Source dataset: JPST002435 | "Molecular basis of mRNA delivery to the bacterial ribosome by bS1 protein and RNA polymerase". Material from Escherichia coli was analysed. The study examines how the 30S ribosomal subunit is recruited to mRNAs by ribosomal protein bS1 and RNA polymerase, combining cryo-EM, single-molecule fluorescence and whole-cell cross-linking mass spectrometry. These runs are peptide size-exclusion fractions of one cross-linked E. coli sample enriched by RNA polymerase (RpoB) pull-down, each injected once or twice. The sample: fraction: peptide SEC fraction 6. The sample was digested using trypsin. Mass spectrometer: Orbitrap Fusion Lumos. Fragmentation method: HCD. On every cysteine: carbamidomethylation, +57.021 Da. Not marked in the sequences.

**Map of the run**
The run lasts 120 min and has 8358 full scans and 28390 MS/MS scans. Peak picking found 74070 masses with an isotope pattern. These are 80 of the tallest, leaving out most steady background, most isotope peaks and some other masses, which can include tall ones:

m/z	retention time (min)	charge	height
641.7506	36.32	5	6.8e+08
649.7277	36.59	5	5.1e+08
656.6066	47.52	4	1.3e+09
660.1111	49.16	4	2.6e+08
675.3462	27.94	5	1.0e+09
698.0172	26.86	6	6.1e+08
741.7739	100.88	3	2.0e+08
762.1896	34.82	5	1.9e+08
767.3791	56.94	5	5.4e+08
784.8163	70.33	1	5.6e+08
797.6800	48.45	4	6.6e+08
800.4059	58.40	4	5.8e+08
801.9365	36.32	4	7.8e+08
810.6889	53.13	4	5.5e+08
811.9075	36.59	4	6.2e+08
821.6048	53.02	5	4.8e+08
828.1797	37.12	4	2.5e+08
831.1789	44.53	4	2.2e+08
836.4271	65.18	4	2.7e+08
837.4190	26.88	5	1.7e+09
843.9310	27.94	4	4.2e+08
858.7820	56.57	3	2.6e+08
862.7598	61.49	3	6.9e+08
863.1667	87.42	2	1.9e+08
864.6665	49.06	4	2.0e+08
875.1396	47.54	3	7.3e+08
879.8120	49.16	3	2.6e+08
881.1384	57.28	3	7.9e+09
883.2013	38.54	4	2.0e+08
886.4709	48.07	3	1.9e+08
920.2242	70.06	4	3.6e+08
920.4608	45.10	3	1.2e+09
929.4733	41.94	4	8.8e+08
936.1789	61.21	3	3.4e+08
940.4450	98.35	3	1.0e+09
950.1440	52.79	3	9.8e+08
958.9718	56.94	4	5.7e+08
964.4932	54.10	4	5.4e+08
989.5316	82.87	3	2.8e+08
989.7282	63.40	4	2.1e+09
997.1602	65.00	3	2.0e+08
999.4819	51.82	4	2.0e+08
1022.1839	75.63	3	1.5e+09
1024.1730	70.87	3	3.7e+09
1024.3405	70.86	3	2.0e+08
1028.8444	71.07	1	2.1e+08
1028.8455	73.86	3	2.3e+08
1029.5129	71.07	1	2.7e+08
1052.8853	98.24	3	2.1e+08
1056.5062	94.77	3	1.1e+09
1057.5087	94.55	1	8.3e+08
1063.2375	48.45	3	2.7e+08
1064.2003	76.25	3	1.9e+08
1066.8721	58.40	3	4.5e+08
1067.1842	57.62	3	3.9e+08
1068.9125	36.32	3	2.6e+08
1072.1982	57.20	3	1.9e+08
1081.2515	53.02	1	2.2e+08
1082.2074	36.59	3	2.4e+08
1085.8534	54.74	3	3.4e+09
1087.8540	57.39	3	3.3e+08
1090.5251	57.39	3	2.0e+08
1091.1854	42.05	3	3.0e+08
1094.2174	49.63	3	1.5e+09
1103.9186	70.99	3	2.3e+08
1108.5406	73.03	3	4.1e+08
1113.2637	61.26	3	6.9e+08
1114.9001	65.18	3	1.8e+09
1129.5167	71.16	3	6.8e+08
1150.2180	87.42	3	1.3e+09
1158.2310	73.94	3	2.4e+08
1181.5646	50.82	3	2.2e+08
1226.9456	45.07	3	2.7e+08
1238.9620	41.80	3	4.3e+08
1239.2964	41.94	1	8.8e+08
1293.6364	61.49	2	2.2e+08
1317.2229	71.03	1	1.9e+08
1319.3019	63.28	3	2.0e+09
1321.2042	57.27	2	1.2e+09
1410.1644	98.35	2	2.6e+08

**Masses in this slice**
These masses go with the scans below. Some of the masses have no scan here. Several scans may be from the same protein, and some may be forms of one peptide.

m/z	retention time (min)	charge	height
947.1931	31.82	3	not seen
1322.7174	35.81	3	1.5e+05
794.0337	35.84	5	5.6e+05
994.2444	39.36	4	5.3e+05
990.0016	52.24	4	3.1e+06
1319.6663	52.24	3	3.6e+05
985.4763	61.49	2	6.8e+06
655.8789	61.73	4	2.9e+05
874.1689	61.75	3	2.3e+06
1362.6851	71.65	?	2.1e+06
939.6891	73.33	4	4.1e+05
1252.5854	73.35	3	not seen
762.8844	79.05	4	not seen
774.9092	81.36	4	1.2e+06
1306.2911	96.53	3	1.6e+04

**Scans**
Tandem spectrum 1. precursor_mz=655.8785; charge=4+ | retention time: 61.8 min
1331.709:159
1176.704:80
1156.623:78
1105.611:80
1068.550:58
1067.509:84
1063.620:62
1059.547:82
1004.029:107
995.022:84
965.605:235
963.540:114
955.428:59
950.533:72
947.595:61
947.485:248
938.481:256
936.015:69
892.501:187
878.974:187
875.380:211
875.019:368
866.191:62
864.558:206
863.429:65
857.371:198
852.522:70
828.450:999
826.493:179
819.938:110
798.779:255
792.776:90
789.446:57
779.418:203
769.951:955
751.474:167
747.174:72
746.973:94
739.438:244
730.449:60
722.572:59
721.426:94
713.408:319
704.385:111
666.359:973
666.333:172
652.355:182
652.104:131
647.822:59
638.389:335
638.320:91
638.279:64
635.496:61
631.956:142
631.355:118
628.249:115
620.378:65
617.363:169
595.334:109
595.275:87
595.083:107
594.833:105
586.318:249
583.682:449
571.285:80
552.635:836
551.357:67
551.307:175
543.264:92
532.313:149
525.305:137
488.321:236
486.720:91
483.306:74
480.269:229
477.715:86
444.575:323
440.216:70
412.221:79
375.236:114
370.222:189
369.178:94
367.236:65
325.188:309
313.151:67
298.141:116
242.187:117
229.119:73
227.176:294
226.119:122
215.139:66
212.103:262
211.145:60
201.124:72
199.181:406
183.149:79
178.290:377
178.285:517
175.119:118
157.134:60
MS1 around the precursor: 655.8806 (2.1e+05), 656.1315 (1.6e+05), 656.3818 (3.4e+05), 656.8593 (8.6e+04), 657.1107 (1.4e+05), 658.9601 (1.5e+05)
Explained peaks: 175.119 (y1 +R); 480.269 (y4 +PHA); 551.307 (y5 +A); 666.333 (y6 +D); 779.418 (y7 +L); 892.501 (y8 +L); 963.540 (y9 +A); 1105.611 (y11 +AA); 412.221 (y12+++ +E); 1331.709 (y13 +P); 666.359 (y13++); 444.575 (y13+++); 828.450 (y16++ +PNL); 552.635 (y16+++); 878.974 (y17++ +T); 586.318 (y17+++); 798.779 (y23+++); 227.176 (b2 +LL); 551.357 (b5 +PQV); 638.389 (b6 +S); 751.474 (b7 +L); 864.558 (b8 +I); 965.605 (b9 +T); 1176.704 (b11 +PN); 819.938 (y16-NH3++); 620.378 (b6-H2O); 947.595 (b9-H2O); 199.181 (a2); 183.149 (internal-LP-CO); 201.124 (internal-SL); 211.145 (internal-LP); 212.103 (internal-PN); 215.139 (internal-IT); 226.119 (internal-PQ); 229.119 (internal-LD); 298.141 (internal-PEA); 313.151 (internal-TPN); 325.188 (internal-PQV); 369.178 (internal-PEAA); 440.216 (internal-PEAAA); 525.305 (internal-PQVSL)
Proposed peptide: LLPQVSLITPNLPEAAALLDAPHAR
Probability correct: 0.99
From: Hydroxymethylpyrimidine/phosphomethylpyrimidine kinase (thiD, P76422)

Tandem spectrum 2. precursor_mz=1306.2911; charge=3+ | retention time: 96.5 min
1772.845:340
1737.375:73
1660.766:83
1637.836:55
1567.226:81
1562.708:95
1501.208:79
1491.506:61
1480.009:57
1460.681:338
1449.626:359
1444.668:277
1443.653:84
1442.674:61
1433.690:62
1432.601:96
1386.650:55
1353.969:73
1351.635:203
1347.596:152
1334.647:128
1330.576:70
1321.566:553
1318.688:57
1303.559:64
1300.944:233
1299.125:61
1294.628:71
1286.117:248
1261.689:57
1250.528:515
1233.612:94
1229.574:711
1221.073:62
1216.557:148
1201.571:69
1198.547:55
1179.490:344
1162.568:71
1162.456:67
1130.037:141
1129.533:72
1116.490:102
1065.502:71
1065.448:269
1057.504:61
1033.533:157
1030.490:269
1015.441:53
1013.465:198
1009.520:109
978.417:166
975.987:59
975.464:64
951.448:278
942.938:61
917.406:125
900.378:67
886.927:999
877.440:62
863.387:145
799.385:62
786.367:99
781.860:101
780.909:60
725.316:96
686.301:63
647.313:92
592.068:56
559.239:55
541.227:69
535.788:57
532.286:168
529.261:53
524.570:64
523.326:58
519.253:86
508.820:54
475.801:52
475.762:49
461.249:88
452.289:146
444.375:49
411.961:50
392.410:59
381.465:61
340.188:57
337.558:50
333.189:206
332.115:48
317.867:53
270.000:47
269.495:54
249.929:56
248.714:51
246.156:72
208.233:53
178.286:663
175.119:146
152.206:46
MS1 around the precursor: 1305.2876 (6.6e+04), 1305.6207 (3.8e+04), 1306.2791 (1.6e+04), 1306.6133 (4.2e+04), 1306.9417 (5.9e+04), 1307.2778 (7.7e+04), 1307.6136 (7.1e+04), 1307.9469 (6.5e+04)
Explained peaks: 175.119 (y1 +R); 519.253 (y5); 877.440 (y9); 1033.533 (y11 +GV); 1162.568 (y12 +E); 1233.612 (y13 +A); 1433.690 (y15 +EA); 1057.504 (b9); 1386.650 (b12 +NNT)
Proposed peptide: QLDLPMMVENNTSAYGTGFTVTIEAAEGVTTGVSAADR
Probability correct: 0.60
From: 3,4-dihydroxy-2-butanone 4-phosphate synthase (ribB, P0A7J1), if the peptide is right

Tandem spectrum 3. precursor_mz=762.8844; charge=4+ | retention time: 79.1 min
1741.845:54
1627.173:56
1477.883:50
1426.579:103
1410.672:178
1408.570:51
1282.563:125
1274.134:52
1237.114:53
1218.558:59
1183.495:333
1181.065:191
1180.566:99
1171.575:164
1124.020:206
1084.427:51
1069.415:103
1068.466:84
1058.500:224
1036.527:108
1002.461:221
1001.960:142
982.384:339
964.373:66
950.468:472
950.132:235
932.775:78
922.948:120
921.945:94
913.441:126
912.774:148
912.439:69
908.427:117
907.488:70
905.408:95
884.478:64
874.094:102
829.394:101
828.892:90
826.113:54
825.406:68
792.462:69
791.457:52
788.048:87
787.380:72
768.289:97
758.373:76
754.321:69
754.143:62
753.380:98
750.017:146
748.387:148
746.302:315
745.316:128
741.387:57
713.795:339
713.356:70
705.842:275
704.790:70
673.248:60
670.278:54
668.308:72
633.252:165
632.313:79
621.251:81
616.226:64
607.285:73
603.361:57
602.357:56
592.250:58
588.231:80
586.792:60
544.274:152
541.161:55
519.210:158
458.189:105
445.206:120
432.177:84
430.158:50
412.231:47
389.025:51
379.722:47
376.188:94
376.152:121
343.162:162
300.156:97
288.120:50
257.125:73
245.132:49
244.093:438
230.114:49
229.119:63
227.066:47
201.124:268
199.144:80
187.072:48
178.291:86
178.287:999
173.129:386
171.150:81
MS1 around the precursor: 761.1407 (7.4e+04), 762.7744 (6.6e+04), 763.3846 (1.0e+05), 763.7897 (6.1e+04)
Explained peaks: 412.231 (y4); 741.387 (y7 +TDI); 1171.575 (y11); 828.892 (y15++); 921.945 (y17++ +SV); 1001.960 (y18++ +C); 668.308 (y18+++); 1058.500 (y19++ +L); 1124.020 (y20++ +M); 1180.566 (y21++ +L); 787.380 (y21+++); 1237.114 (y22++ +L); 874.094 (y23+++ +F); 912.439 (y24+++ +D); 950.132 (y25+++ +L); 201.124 (b2 +TV); 173.129 (a2); 758.373 (prec-H2O++++); 376.188 (internal-LDF); 829.394 (y15++ M+1); 912.774 (y24+++ M+1); 950.468 (y25+++ M+1); 1002.461 (y18++ M+1); 1181.065 (y21++ M+1)
Proposed peptide: TVLDFLLMLCSVGQHYPGFETDIHGAK
Probability correct: 0.99
From: Constitutive lysine decarboxylase (ldcC, P52095)

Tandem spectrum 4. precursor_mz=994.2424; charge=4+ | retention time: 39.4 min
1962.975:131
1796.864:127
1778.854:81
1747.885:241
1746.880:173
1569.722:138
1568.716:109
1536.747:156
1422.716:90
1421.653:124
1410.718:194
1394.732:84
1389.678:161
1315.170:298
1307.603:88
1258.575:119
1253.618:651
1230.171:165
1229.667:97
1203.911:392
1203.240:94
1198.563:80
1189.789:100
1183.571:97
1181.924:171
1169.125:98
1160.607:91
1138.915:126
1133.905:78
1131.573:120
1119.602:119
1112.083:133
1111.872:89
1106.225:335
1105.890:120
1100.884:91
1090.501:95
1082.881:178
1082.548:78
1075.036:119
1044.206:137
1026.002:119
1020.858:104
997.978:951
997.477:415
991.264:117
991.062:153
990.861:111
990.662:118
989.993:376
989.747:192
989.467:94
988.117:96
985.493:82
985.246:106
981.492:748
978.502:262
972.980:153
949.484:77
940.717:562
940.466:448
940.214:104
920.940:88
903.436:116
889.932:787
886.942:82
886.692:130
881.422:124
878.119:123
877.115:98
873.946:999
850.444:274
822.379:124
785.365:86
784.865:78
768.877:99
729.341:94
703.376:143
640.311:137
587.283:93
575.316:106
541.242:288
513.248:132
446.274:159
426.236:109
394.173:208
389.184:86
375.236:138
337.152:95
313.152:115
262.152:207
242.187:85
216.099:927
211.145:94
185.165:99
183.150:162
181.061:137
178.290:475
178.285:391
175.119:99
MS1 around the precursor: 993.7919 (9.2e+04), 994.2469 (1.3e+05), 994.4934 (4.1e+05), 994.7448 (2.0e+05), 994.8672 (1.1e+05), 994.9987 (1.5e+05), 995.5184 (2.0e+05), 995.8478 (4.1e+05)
Explained peaks: 1569.722 (y13); 785.365 (y13++); 989.993 (y17++); 1075.036 (y19++ +VA); 1131.573 (y20++ +L); 1315.170 (y24++); 877.115 (y24+++); 1044.206 (y29+++); 1082.548 (y30+++ +D); 1106.225 (y31+++ +A); 1422.716 (y12-H2O); 337.152 (b3-H2O); 394.173 (b4-H2O); 541.242 (b5-H2O); 640.311 (b6-H2O); 1389.678 (b27-H2O++); 989.747 (prec-H2O++++); 1082.881 (y30+++ M+1)
Proposed peptide: EPQGFVADATIN[+0.9840]TPNGVLVASGKHEDM[+15.9949]YTAINELINK
Probability correct: 0.25
Also possible: EPQGFVADATINTPNGVLVASGKHEDM[+15.9949]YTAINELINK at M+1 (0.15); EPQGFVADATINTPN[+0.9840]GVLVASGKHEDM[+15.9949]YTAINELINK (0.05)
From: Ribosome-associated factor Y (yfiA, P0AD51), if the peptide is right

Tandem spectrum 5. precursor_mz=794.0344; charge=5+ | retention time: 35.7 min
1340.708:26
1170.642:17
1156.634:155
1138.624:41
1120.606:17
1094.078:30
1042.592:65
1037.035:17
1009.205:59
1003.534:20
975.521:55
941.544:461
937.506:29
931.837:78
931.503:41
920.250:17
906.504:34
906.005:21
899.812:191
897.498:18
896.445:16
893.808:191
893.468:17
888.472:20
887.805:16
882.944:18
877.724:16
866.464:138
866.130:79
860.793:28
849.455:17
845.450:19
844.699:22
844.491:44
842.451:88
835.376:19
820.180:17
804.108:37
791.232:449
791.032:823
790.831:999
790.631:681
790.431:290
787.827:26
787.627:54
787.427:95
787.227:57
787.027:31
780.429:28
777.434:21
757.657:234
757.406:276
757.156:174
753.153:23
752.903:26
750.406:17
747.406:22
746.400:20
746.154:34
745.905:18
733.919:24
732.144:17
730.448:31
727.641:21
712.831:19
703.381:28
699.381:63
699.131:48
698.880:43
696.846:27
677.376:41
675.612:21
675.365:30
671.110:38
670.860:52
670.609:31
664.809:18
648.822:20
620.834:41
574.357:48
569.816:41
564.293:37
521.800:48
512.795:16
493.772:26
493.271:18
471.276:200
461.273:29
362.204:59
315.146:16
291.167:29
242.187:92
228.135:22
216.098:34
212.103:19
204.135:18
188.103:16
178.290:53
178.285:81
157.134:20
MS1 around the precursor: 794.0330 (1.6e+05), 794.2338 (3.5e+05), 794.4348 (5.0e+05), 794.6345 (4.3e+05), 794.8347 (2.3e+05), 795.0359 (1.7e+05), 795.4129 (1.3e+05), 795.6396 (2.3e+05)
Explained peaks: 204.135 (y2 +GK); 291.167 (y3 +S); 362.204 (y4 +A); 461.273 (y5 +V); 574.357 (y6 +L); 730.448 (y8 +GV); 844.491 (y9 +N); 941.544 (y10 +P); 471.276 (y10++); 1042.592 (y11 +T); 521.800 (y11++); 1156.634 (y12 +N); 937.506 (y19++); 1138.624 (y33+++); 315.146 (b2 +WQ); 893.468 (b7); 564.293 (b9++ +PH); 620.834 (b10++ +I); 677.376 (b11++ +I); 733.919 (b12++ +L); 777.434 (b13++ +S); 906.005 (b15++ +KE); 1120.606 (b19++); 747.406 (b19+++); 780.429 (b20+++ +V); 804.108 (b21+++ +A); 842.451 (b22+++ +D); 866.130 (b23+++ +A); 899.812 (b24+++ +T); 975.521 (b26+++ +IN); 1009.205 (b27+++ +T); 512.795 (y11-H2O++); 569.816 (y12-H2O++); 897.498 (b15-NH3++); 1340.708 (b24-NH3++); 790.431 (prec-H2O^5); 790.631 (prec-NH3^5); 216.098 (internal-ASG); 790.831 (prec-NH3^5 M+1); 791.032 (prec-NH3^5 M+2); 791.232 (prec-NH3^5 M+3); 866.464 (b23+++ M+1); 906.504 (b15++ M+1)
Proposed peptide: WQTHLINPHIILSKEPQGFVADATINTPNGVLVASGK
Probability correct: 0.99
From: Ribosome-associated factor Y (yfiA, P0AD51)

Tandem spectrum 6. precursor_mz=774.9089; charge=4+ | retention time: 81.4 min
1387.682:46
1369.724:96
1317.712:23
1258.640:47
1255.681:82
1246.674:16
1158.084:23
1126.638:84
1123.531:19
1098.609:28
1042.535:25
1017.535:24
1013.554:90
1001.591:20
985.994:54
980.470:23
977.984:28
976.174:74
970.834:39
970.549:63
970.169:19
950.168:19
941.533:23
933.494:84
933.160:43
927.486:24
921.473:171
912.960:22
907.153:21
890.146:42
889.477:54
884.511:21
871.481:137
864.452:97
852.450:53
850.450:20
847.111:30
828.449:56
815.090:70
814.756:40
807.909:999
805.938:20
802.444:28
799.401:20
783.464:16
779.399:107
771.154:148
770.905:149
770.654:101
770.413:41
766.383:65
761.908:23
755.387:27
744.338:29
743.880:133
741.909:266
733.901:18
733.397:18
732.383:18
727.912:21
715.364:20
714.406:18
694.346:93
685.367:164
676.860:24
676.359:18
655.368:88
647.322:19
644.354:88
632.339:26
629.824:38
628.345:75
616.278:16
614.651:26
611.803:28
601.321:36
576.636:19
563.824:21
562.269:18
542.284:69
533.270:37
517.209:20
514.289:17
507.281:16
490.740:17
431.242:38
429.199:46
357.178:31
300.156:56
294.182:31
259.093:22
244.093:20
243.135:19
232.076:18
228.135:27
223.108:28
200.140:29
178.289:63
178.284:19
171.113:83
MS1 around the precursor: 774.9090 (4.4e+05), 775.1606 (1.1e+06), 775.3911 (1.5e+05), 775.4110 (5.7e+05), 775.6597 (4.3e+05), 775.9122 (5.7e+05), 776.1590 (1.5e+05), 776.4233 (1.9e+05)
Explained peaks: 294.182 (y2 +FK); 431.242 (y3 +H); 644.354 (y6 +GGV); 871.481 (y8 +VQ); 970.549 (y9 +V); 1098.609 (y10 +Q); 1258.640 (y11 +C); 629.824 (y11++); 1387.682 (y12 +E); 694.346 (y12++); 743.880 (y13++ +V); 779.399 (y14++ +A); 807.909 (y15++ +G); 864.452 (y16++ +L); 576.636 (y16+++); 921.473 (y17++ +N); 614.651 (y17+++); 985.994 (y18++ +E); 1042.535 (y19++ +L); 814.756 (y22+++ +KTE); 852.450 (y23+++ +L); 890.146 (y24+++ +L); 933.160 (y25+++ +E); 976.174 (y26+++ +E); 732.383 (y26++++); 171.113 (b2 +GL); 300.156 (b3 +E); 429.199 (b4 +E); 542.284 (b5 +L); 655.368 (b6 +L); 783.464 (b7 +K); 884.511 (b8 +T); 1013.554 (b9 +E); 507.281 (b9++); 1126.638 (b10 +L); 563.824 (b10++); 1255.681 (b11 +E); 628.345 (b11++); 1369.724 (b12 +N); 685.367 (b12++); 741.909 (b13++ +L); 770.413 (b14++ +G); 805.938 (b15++ +A); 755.387 (y7-NH3); 799.401 (y15-NH3++); 912.960 (y17-NH3++); 676.359 (b12-H2O++); 676.860 (b12-NH3++); 733.397 (b13-NH3++); 761.908 (b14-NH3++); 514.289 (a5); 770.654 (prec-NH3++++); 200.140 (internal-NL-CO); 228.135 (internal-NL); 243.135 (internal-LE); 244.093 (internal-EN); 259.093 (internal-EE); 357.178 (internal-LEN); 517.209 (internal-VECQ); 733.901 (b13-NH3++ M+1); 770.905 (prec-NH3++++ M+1); 771.154 (prec-NH3++++ M+2); 815.090 (y22+++ M+1); 933.494 (y25+++ M+1)
Proposed peptide: GLEELLKTELENLGAVECQVVQGGVHFK
Probability correct: 0.99
From: Ribosomal RNA large subunit methyltransferase K/L (rlmL, P75864)

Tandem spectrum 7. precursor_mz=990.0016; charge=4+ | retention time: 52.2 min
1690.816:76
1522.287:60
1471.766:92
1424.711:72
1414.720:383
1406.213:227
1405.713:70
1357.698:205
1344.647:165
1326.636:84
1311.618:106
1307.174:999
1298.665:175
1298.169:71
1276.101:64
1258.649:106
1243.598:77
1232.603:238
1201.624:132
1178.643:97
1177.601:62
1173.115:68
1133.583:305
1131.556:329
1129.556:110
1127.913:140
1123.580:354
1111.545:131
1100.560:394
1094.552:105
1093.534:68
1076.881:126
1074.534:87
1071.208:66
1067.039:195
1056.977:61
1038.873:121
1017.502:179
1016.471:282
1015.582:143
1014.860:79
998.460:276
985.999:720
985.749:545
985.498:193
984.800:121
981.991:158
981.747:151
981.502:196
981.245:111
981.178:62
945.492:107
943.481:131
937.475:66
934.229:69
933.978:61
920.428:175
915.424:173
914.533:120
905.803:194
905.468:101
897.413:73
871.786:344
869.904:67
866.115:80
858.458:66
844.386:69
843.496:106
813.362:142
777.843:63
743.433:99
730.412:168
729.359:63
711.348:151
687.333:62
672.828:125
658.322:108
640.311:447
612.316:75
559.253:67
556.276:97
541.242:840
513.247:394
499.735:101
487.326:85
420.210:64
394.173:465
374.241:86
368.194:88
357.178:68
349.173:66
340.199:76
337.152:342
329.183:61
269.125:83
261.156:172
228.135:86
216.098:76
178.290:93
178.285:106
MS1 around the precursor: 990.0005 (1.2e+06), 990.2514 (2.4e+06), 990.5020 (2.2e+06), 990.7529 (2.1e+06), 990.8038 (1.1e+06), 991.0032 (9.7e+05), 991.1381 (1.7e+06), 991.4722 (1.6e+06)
Explained peaks: 261.156 (y2 +NK); 374.241 (y3 +I); 487.326 (y4 +L); 730.412 (y6 +NE); 843.496 (y7 +I); 914.533 (y8 +A); 1015.582 (y9 +T); 1178.643 (y10 +Y); 1424.711 (y12 +DM); 1690.816 (y14 +HE); 981.991 (y17++ +SGK); 1017.502 (y18++ +A); 1067.039 (y19++ +V); 1123.580 (y20++ +L); 1173.115 (y21++ +V); 1201.624 (y22++ +G); 1258.649 (y23++ +N); 1307.174 (y24++ +P); 871.786 (y24+++); 1357.698 (y25++ +T); 905.468 (y25+++); 1414.720 (y26++ +N); 943.481 (y26+++); 981.178 (y27+++ +I); 1014.860 (y28+++ +T); 1076.881 (y30+++ +DA); 1100.560 (y31+++ +A); 1133.583 (y32+++ +V); 559.253 (b5); 658.322 (b6 +V); 729.359 (b7 +A); 844.386 (b8 +D); 915.424 (b9 +A); 1016.471 (b10 +T); 1129.556 (b11 +I); 1243.598 (b12 +N); 1344.647 (b13 +T); 1298.169 (y24-H2O++); 1298.665 (y24-NH3++); 1405.713 (y26-H2O++); 1406.213 (y26-NH3++); 337.152 (b3-H2O); 394.173 (b4-H2O); 541.242 (b5-H2O); 640.311 (b6-H2O); 711.348 (b7-H2O); 897.413 (b9-H2O); 998.460 (b10-H2O); 1111.545 (b11-H2O); 1326.636 (b13-H2O); 985.498 (prec-H2O++++); 985.749 (prec-NH3++++); 216.098 (internal-NT); 228.135 (internal-IN); 269.125 (internal-PNG); 329.183 (internal-TIN); 357.178 (internal-INE); 368.194 (internal-PNGV); 905.803 (y25+++ M+1); 985.999 (prec-NH3++++ M+1)
Proposed peptide: EPQGFVADATINTPNGVLVASGKHEDMYTAINELINK
Probability correct: 0.99
From: Ribosome-associated factor Y (yfiA, P0AD51)

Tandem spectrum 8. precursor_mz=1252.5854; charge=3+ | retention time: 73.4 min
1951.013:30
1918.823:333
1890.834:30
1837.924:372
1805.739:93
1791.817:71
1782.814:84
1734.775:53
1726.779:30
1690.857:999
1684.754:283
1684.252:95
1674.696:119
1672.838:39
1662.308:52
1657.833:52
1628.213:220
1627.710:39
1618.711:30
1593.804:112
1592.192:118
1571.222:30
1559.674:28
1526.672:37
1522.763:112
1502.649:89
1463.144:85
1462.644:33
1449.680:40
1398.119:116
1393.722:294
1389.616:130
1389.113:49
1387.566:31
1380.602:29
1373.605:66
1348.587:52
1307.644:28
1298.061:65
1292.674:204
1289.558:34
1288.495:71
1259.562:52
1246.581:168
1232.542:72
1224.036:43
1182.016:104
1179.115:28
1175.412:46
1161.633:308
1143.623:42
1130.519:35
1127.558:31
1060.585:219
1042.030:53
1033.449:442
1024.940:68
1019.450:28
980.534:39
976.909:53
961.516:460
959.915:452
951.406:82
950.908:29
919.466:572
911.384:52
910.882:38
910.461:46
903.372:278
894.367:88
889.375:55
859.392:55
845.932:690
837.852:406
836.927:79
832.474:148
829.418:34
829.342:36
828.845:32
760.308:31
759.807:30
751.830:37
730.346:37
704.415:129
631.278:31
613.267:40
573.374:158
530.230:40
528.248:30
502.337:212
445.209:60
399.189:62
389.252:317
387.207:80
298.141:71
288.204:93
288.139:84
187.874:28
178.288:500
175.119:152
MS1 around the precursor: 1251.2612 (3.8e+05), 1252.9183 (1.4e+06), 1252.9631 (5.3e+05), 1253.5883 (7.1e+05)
Explained peaks: 175.119 (y1 +R); 288.204 (y2 +I); 389.252 (y3 +T); 502.337 (y4 +L); 573.374 (y5 +A); 704.415 (y6 +M); 832.474 (y7 +Q); 961.516 (y8 +E); 1060.585 (y9 +V); 1161.633 (y10 +T); 1292.674 (y11 +M); 1393.722 (y12 +T); 1522.763 (y13 +E); 1593.804 (y14 +A); 1690.857 (y15 +P); 845.932 (y15++); 1837.924 (y16 +F); 919.466 (y16++); 1951.013 (y17 +I); 1127.558 (y20++ +GDM); 1571.222 (y27++); 288.139 (b3 +GVM); 387.207 (b4 +V); 730.346 (b7 +LDD); 859.392 (b8 +E); 1130.519 (b10 +DR); 1259.562 (b11 +E); 1373.605 (b12 +N); 1502.649 (b13 +E); 751.830 (b13++); 1559.674 (b14 +G); 1674.696 (b15 +D); 837.852 (b15++); 1805.739 (b16 +M); 903.372 (b16++); 1918.823 (b17 +I); 959.915 (b17++); 1033.449 (b18++ +F); 1182.016 (b21++ +PAE); 1232.542 (b22++ +T); 1298.061 (b23++ +M); 1348.587 (b24++ +T); 1398.119 (b25++ +V); 1462.644 (b26++ +E); 1526.672 (b27++ +Q); 1592.192 (b28++ +M); 1627.710 (b29++ +A); 1684.252 (b30++ +L); 1734.775 (b31++ +T); 1143.623 (y10-H2O); 1672.838 (y15-H2O); 836.927 (y15-H2O++); 910.461 (y16-H2O++); 1791.817 (y31-NH3++); 828.845 (b15-H2O++); 829.342 (b15-NH3++); 894.367 (b16-H2O++); 950.908 (b17-H2O++); 951.406 (b17-NH3++); 1024.940 (b18-NH3++); 1224.036 (b22-NH3++); 1289.558 (b23-NH3++); 1389.113 (b25-H2O++); 1389.616 (b25-NH3++); 1618.711 (b29-H2O++); 1782.814 (b32-NH3++); 1890.834 (a17); 1246.581 (prec-H2O+++); 298.141 (internal-PAE); 399.189 (internal-PAET); 445.209 (internal-FPAE); 530.230 (internal-PAETM); 631.278 (internal-PAETMT); 1463.144 (b26++ M+1); 1684.754 (b30++ M+1)
Proposed peptide: GVMVLDDEDRENEGDMIFPAETMTVEQMALTIR
Probability correct: 0.99
From: 3,4-dihydroxy-2-butanone 4-phosphate synthase (ribB, P0A7J1)

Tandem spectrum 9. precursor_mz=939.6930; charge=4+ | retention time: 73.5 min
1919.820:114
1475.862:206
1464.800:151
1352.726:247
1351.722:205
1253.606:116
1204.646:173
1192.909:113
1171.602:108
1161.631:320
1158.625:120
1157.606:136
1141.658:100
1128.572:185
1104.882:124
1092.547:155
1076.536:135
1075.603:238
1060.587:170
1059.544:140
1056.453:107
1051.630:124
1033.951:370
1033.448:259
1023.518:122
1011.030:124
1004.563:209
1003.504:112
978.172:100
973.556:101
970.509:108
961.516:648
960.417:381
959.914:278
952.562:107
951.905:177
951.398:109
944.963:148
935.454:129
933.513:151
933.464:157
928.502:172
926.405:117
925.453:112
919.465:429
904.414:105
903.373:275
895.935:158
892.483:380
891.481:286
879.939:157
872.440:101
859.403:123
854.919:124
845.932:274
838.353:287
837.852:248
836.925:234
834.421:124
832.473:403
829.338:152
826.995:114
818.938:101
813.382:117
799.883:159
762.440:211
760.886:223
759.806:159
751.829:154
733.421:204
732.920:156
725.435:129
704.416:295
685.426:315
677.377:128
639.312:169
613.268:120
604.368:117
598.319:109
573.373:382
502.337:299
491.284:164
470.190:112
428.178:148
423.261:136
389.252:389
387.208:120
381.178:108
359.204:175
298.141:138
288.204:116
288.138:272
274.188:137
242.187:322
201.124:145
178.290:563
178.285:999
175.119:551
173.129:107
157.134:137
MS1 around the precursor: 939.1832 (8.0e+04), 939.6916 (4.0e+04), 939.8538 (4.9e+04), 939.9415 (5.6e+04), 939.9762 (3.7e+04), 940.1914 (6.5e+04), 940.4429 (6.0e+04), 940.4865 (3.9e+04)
The same neutral mass as scan 8, in a different charge state and at about the same time. Shared peaks include scan 8's y5, y6, y7, y8, y9, y10, y15++ and y16++.
Explained peaks: 175.119 (y1 +R); 288.204 (y2 +I); 389.252 (y3 +T); 502.337 (y4 +L); 573.373 (y5 +A); 704.416 (y6 +M); 832.473 (y7 +Q); 961.516 (y8 +E); 1060.587 (y9 +V); 1161.631 (y10 +T); 845.932 (y15++); 919.465 (y16++ +F); 288.138 (b3 +GVM); 387.208 (b4 +V); 751.829 (b13++); 837.852 (b15++ +GD); 903.373 (b16++ +M); 959.914 (b17++ +I); 1033.448 (b18++ +F); 836.925 (y15-H2O++); 829.338 (b15-NH3++); 951.398 (b17-NH3++); 298.141 (internal-PAE); 838.353 (b15++ M+1); 951.905 (b17-NH3++ M+1); 960.417 (b17++ M+1); 1033.951 (b18++ M+1)
Proposed peptide: GVMVLDDEDRENEGDMIFPAETMTVEQMALTIR
Probability correct: 0.99
From: 3,4-dihydroxy-2-butanone 4-phosphate synthase (ribB, P0A7J1)

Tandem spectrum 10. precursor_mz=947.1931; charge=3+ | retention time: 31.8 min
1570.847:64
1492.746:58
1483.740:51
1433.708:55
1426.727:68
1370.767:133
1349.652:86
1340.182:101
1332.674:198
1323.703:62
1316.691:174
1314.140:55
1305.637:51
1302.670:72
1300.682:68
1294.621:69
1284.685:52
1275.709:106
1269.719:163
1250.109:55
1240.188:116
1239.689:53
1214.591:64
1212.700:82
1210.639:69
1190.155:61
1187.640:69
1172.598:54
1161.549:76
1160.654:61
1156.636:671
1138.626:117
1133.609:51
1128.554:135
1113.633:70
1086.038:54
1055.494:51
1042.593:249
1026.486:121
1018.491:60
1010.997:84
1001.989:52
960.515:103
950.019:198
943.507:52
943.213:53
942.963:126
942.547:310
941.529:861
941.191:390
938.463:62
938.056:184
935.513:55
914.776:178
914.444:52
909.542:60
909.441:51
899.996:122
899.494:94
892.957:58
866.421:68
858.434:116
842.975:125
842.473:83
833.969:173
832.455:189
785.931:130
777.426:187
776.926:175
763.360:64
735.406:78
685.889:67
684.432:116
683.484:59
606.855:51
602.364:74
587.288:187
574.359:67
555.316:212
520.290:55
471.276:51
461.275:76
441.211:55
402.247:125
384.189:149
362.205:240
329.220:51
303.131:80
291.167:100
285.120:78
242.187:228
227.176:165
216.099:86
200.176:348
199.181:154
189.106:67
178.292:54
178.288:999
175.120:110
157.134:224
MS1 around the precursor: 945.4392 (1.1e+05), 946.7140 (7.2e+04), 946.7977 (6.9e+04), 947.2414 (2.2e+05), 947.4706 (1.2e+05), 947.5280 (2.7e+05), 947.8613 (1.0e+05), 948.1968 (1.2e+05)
Relative to scan 5, this peptide measures about 1126.58 Da lighter. Recurring here: scan 5's y3, y4, y5, y6, y10++, y11 and y12.
Explained peaks: 291.167 (y3 +SGK); 362.205 (y4 +A); 461.275 (y5 +V); 574.359 (y6 +L); 471.276 (y10++); 1042.593 (y11 +T); 1156.636 (y12 +N); 1269.719 (y13 +I); 1370.767 (y14 +T); 685.889 (y14++); 227.176 (b2 +II); 684.432 (b6); 909.542 (b8 +PQ); 1113.633 (b10 +GF); 1212.700 (b11 +V); 606.855 (b11++); 735.406 (b14++ +ADA); 1570.847 (b15 +T); 785.931 (b15++); 842.473 (b16++ +I); 899.494 (b17++ +N); 950.019 (b18++ +T); 1133.609 (b22++); 1190.155 (b23++ +L); 1239.689 (b24++ +V); 1138.626 (y12-H2O); 776.926 (b15-H2O++); 199.181 (a2); 941.191 (prec-H2O+++); 216.099 (internal-NT); 329.220 (internal-LSK); 777.426 (b15-H2O++ M+1); 842.975 (b16++ M+1); 899.996 (b17++ M+1); 941.529 (prec-H2O+++ M+1); 1240.188 (b24++ M+1)
Proposed peptide: IILSKEPQGFVADATINTPNGVLVASGK
Probability correct: 0.99
From: Ribosome-associated factor Y (yfiA, P0AD51)

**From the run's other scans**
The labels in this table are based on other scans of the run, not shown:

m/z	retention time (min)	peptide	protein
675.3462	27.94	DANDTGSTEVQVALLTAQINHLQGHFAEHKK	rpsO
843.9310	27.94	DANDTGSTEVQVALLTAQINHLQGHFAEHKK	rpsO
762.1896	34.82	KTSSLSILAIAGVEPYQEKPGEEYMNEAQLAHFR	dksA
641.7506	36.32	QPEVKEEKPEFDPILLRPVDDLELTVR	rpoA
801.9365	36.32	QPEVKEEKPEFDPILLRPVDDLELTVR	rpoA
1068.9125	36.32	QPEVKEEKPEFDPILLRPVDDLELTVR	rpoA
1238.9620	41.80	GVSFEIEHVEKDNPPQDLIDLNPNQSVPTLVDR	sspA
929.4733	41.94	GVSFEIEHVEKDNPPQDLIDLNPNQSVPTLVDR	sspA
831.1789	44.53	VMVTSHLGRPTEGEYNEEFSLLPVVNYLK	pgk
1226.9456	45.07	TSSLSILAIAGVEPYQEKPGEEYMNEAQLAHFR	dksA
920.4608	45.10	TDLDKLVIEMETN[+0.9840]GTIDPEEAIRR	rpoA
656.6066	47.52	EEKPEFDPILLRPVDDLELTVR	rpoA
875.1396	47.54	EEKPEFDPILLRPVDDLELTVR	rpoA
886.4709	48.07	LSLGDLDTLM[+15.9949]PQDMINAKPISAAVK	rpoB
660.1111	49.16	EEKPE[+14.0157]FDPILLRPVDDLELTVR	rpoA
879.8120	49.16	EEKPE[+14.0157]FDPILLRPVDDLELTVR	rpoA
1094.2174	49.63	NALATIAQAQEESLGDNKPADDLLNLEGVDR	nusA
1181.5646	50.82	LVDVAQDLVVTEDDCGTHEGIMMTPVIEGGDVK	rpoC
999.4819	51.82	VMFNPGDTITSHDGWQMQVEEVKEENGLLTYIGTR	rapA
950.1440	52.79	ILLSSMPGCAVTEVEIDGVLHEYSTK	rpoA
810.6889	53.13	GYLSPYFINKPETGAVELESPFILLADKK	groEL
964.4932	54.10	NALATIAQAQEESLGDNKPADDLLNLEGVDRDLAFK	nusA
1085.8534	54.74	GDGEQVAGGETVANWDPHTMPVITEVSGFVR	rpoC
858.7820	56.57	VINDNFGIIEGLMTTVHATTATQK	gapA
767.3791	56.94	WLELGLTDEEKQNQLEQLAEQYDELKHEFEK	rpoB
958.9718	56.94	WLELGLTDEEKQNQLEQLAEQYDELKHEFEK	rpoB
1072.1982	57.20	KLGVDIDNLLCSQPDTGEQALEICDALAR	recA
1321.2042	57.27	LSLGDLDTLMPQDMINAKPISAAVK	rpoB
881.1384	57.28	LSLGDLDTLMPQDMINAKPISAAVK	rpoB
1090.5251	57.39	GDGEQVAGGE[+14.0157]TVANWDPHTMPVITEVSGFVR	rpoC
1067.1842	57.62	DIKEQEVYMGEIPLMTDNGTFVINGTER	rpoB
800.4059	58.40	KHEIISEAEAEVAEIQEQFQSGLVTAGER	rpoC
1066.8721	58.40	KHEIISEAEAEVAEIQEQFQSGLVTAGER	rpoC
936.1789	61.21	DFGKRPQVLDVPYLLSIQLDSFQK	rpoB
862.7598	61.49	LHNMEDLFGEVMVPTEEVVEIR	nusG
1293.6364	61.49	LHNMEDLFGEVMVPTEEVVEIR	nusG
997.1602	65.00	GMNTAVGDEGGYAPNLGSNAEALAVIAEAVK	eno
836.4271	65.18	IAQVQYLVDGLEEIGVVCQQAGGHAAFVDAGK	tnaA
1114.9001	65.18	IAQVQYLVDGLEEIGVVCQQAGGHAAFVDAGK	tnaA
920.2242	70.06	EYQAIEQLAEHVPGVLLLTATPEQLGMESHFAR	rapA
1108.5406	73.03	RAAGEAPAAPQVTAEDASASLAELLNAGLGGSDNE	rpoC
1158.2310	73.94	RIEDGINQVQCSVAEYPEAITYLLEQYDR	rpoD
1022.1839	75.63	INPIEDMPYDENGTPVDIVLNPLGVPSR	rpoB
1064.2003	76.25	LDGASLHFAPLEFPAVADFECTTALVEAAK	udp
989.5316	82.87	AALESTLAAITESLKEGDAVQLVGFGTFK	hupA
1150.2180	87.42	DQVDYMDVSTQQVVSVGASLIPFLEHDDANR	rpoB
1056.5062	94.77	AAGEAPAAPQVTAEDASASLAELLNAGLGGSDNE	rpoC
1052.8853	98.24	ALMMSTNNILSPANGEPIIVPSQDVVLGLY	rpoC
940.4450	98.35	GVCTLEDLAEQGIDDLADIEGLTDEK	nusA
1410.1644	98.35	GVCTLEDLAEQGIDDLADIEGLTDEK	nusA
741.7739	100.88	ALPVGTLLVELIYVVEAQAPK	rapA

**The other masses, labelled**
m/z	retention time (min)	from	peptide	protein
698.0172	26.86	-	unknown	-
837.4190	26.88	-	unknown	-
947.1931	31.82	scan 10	IILSKEPQGFVADATINTPNGVLVASGK	yfiA
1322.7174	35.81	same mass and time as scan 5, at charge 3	WQTHLINPHIILSKEPQGFVADATINTPNGVLVASGK	yfiA
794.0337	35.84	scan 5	WQTHLINPHIILSKEPQGFVADATINTPNGVLVASGK	yfiA
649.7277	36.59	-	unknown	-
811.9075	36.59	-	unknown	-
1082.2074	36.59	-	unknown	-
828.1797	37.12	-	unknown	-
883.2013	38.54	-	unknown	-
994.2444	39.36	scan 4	EPQGFVADATIN[+0.9840]TPNGVLVASGKHEDM[+15.9949]YTAINELINK (only a guess)	yfiA, if the peptide is right
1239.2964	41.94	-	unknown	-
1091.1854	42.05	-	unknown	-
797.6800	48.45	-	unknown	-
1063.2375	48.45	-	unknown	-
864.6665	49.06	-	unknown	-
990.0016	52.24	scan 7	EPQGFVADATINTPNGVLVASGKHEDMYTAINELINK	yfiA
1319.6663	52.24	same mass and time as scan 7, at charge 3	EPQGFVADATINTPNGVLVASGKHEDMYTAINELINK	yfiA
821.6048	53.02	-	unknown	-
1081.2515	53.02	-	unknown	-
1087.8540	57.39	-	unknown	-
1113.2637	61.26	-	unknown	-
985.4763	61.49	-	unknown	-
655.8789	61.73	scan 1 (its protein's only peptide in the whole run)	LLPQVSLITPNLPEAAALLDAPHAR	thiD (rests on one peptide)
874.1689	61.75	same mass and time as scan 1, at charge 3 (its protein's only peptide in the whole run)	LLPQVSLITPNLPEAAALLDAPHAR	thiD (rests on one peptide)
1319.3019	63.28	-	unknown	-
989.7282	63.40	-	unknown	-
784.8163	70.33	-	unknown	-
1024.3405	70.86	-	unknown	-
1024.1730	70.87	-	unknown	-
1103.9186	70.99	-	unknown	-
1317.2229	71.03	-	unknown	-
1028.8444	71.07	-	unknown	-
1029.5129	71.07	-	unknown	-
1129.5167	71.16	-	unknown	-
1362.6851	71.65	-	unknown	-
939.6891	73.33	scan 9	GVMVLDDEDRENEGDMIFPAETMTVEQMALTIR	ribB
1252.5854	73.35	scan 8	GVMVLDDEDRENEGDMIFPAETMTVEQMALTIR	ribB
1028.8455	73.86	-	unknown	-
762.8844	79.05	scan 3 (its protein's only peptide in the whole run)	TVLDFLLMLCSVGQHYPGFETDIHGAK	ldcC (rests on one peptide)
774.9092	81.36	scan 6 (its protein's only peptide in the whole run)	GLEELLKTELENLGAVECQVVQGGVHFK	rlmL (rests on one peptide)
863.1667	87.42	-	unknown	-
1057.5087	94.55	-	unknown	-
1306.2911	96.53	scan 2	QLDLPMMVENNTSAYGTGFTVTIEAAEGVTTGVSAADR (uncertain)	ribB, if the peptide is right

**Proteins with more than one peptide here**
- Scans 5, 7 and 10: 3 peptides of Ribosome-associated factor Y (yfiA, P0AD51). These scans cover residues 30-80 of its 113 residues. Scan 4 may belong here too.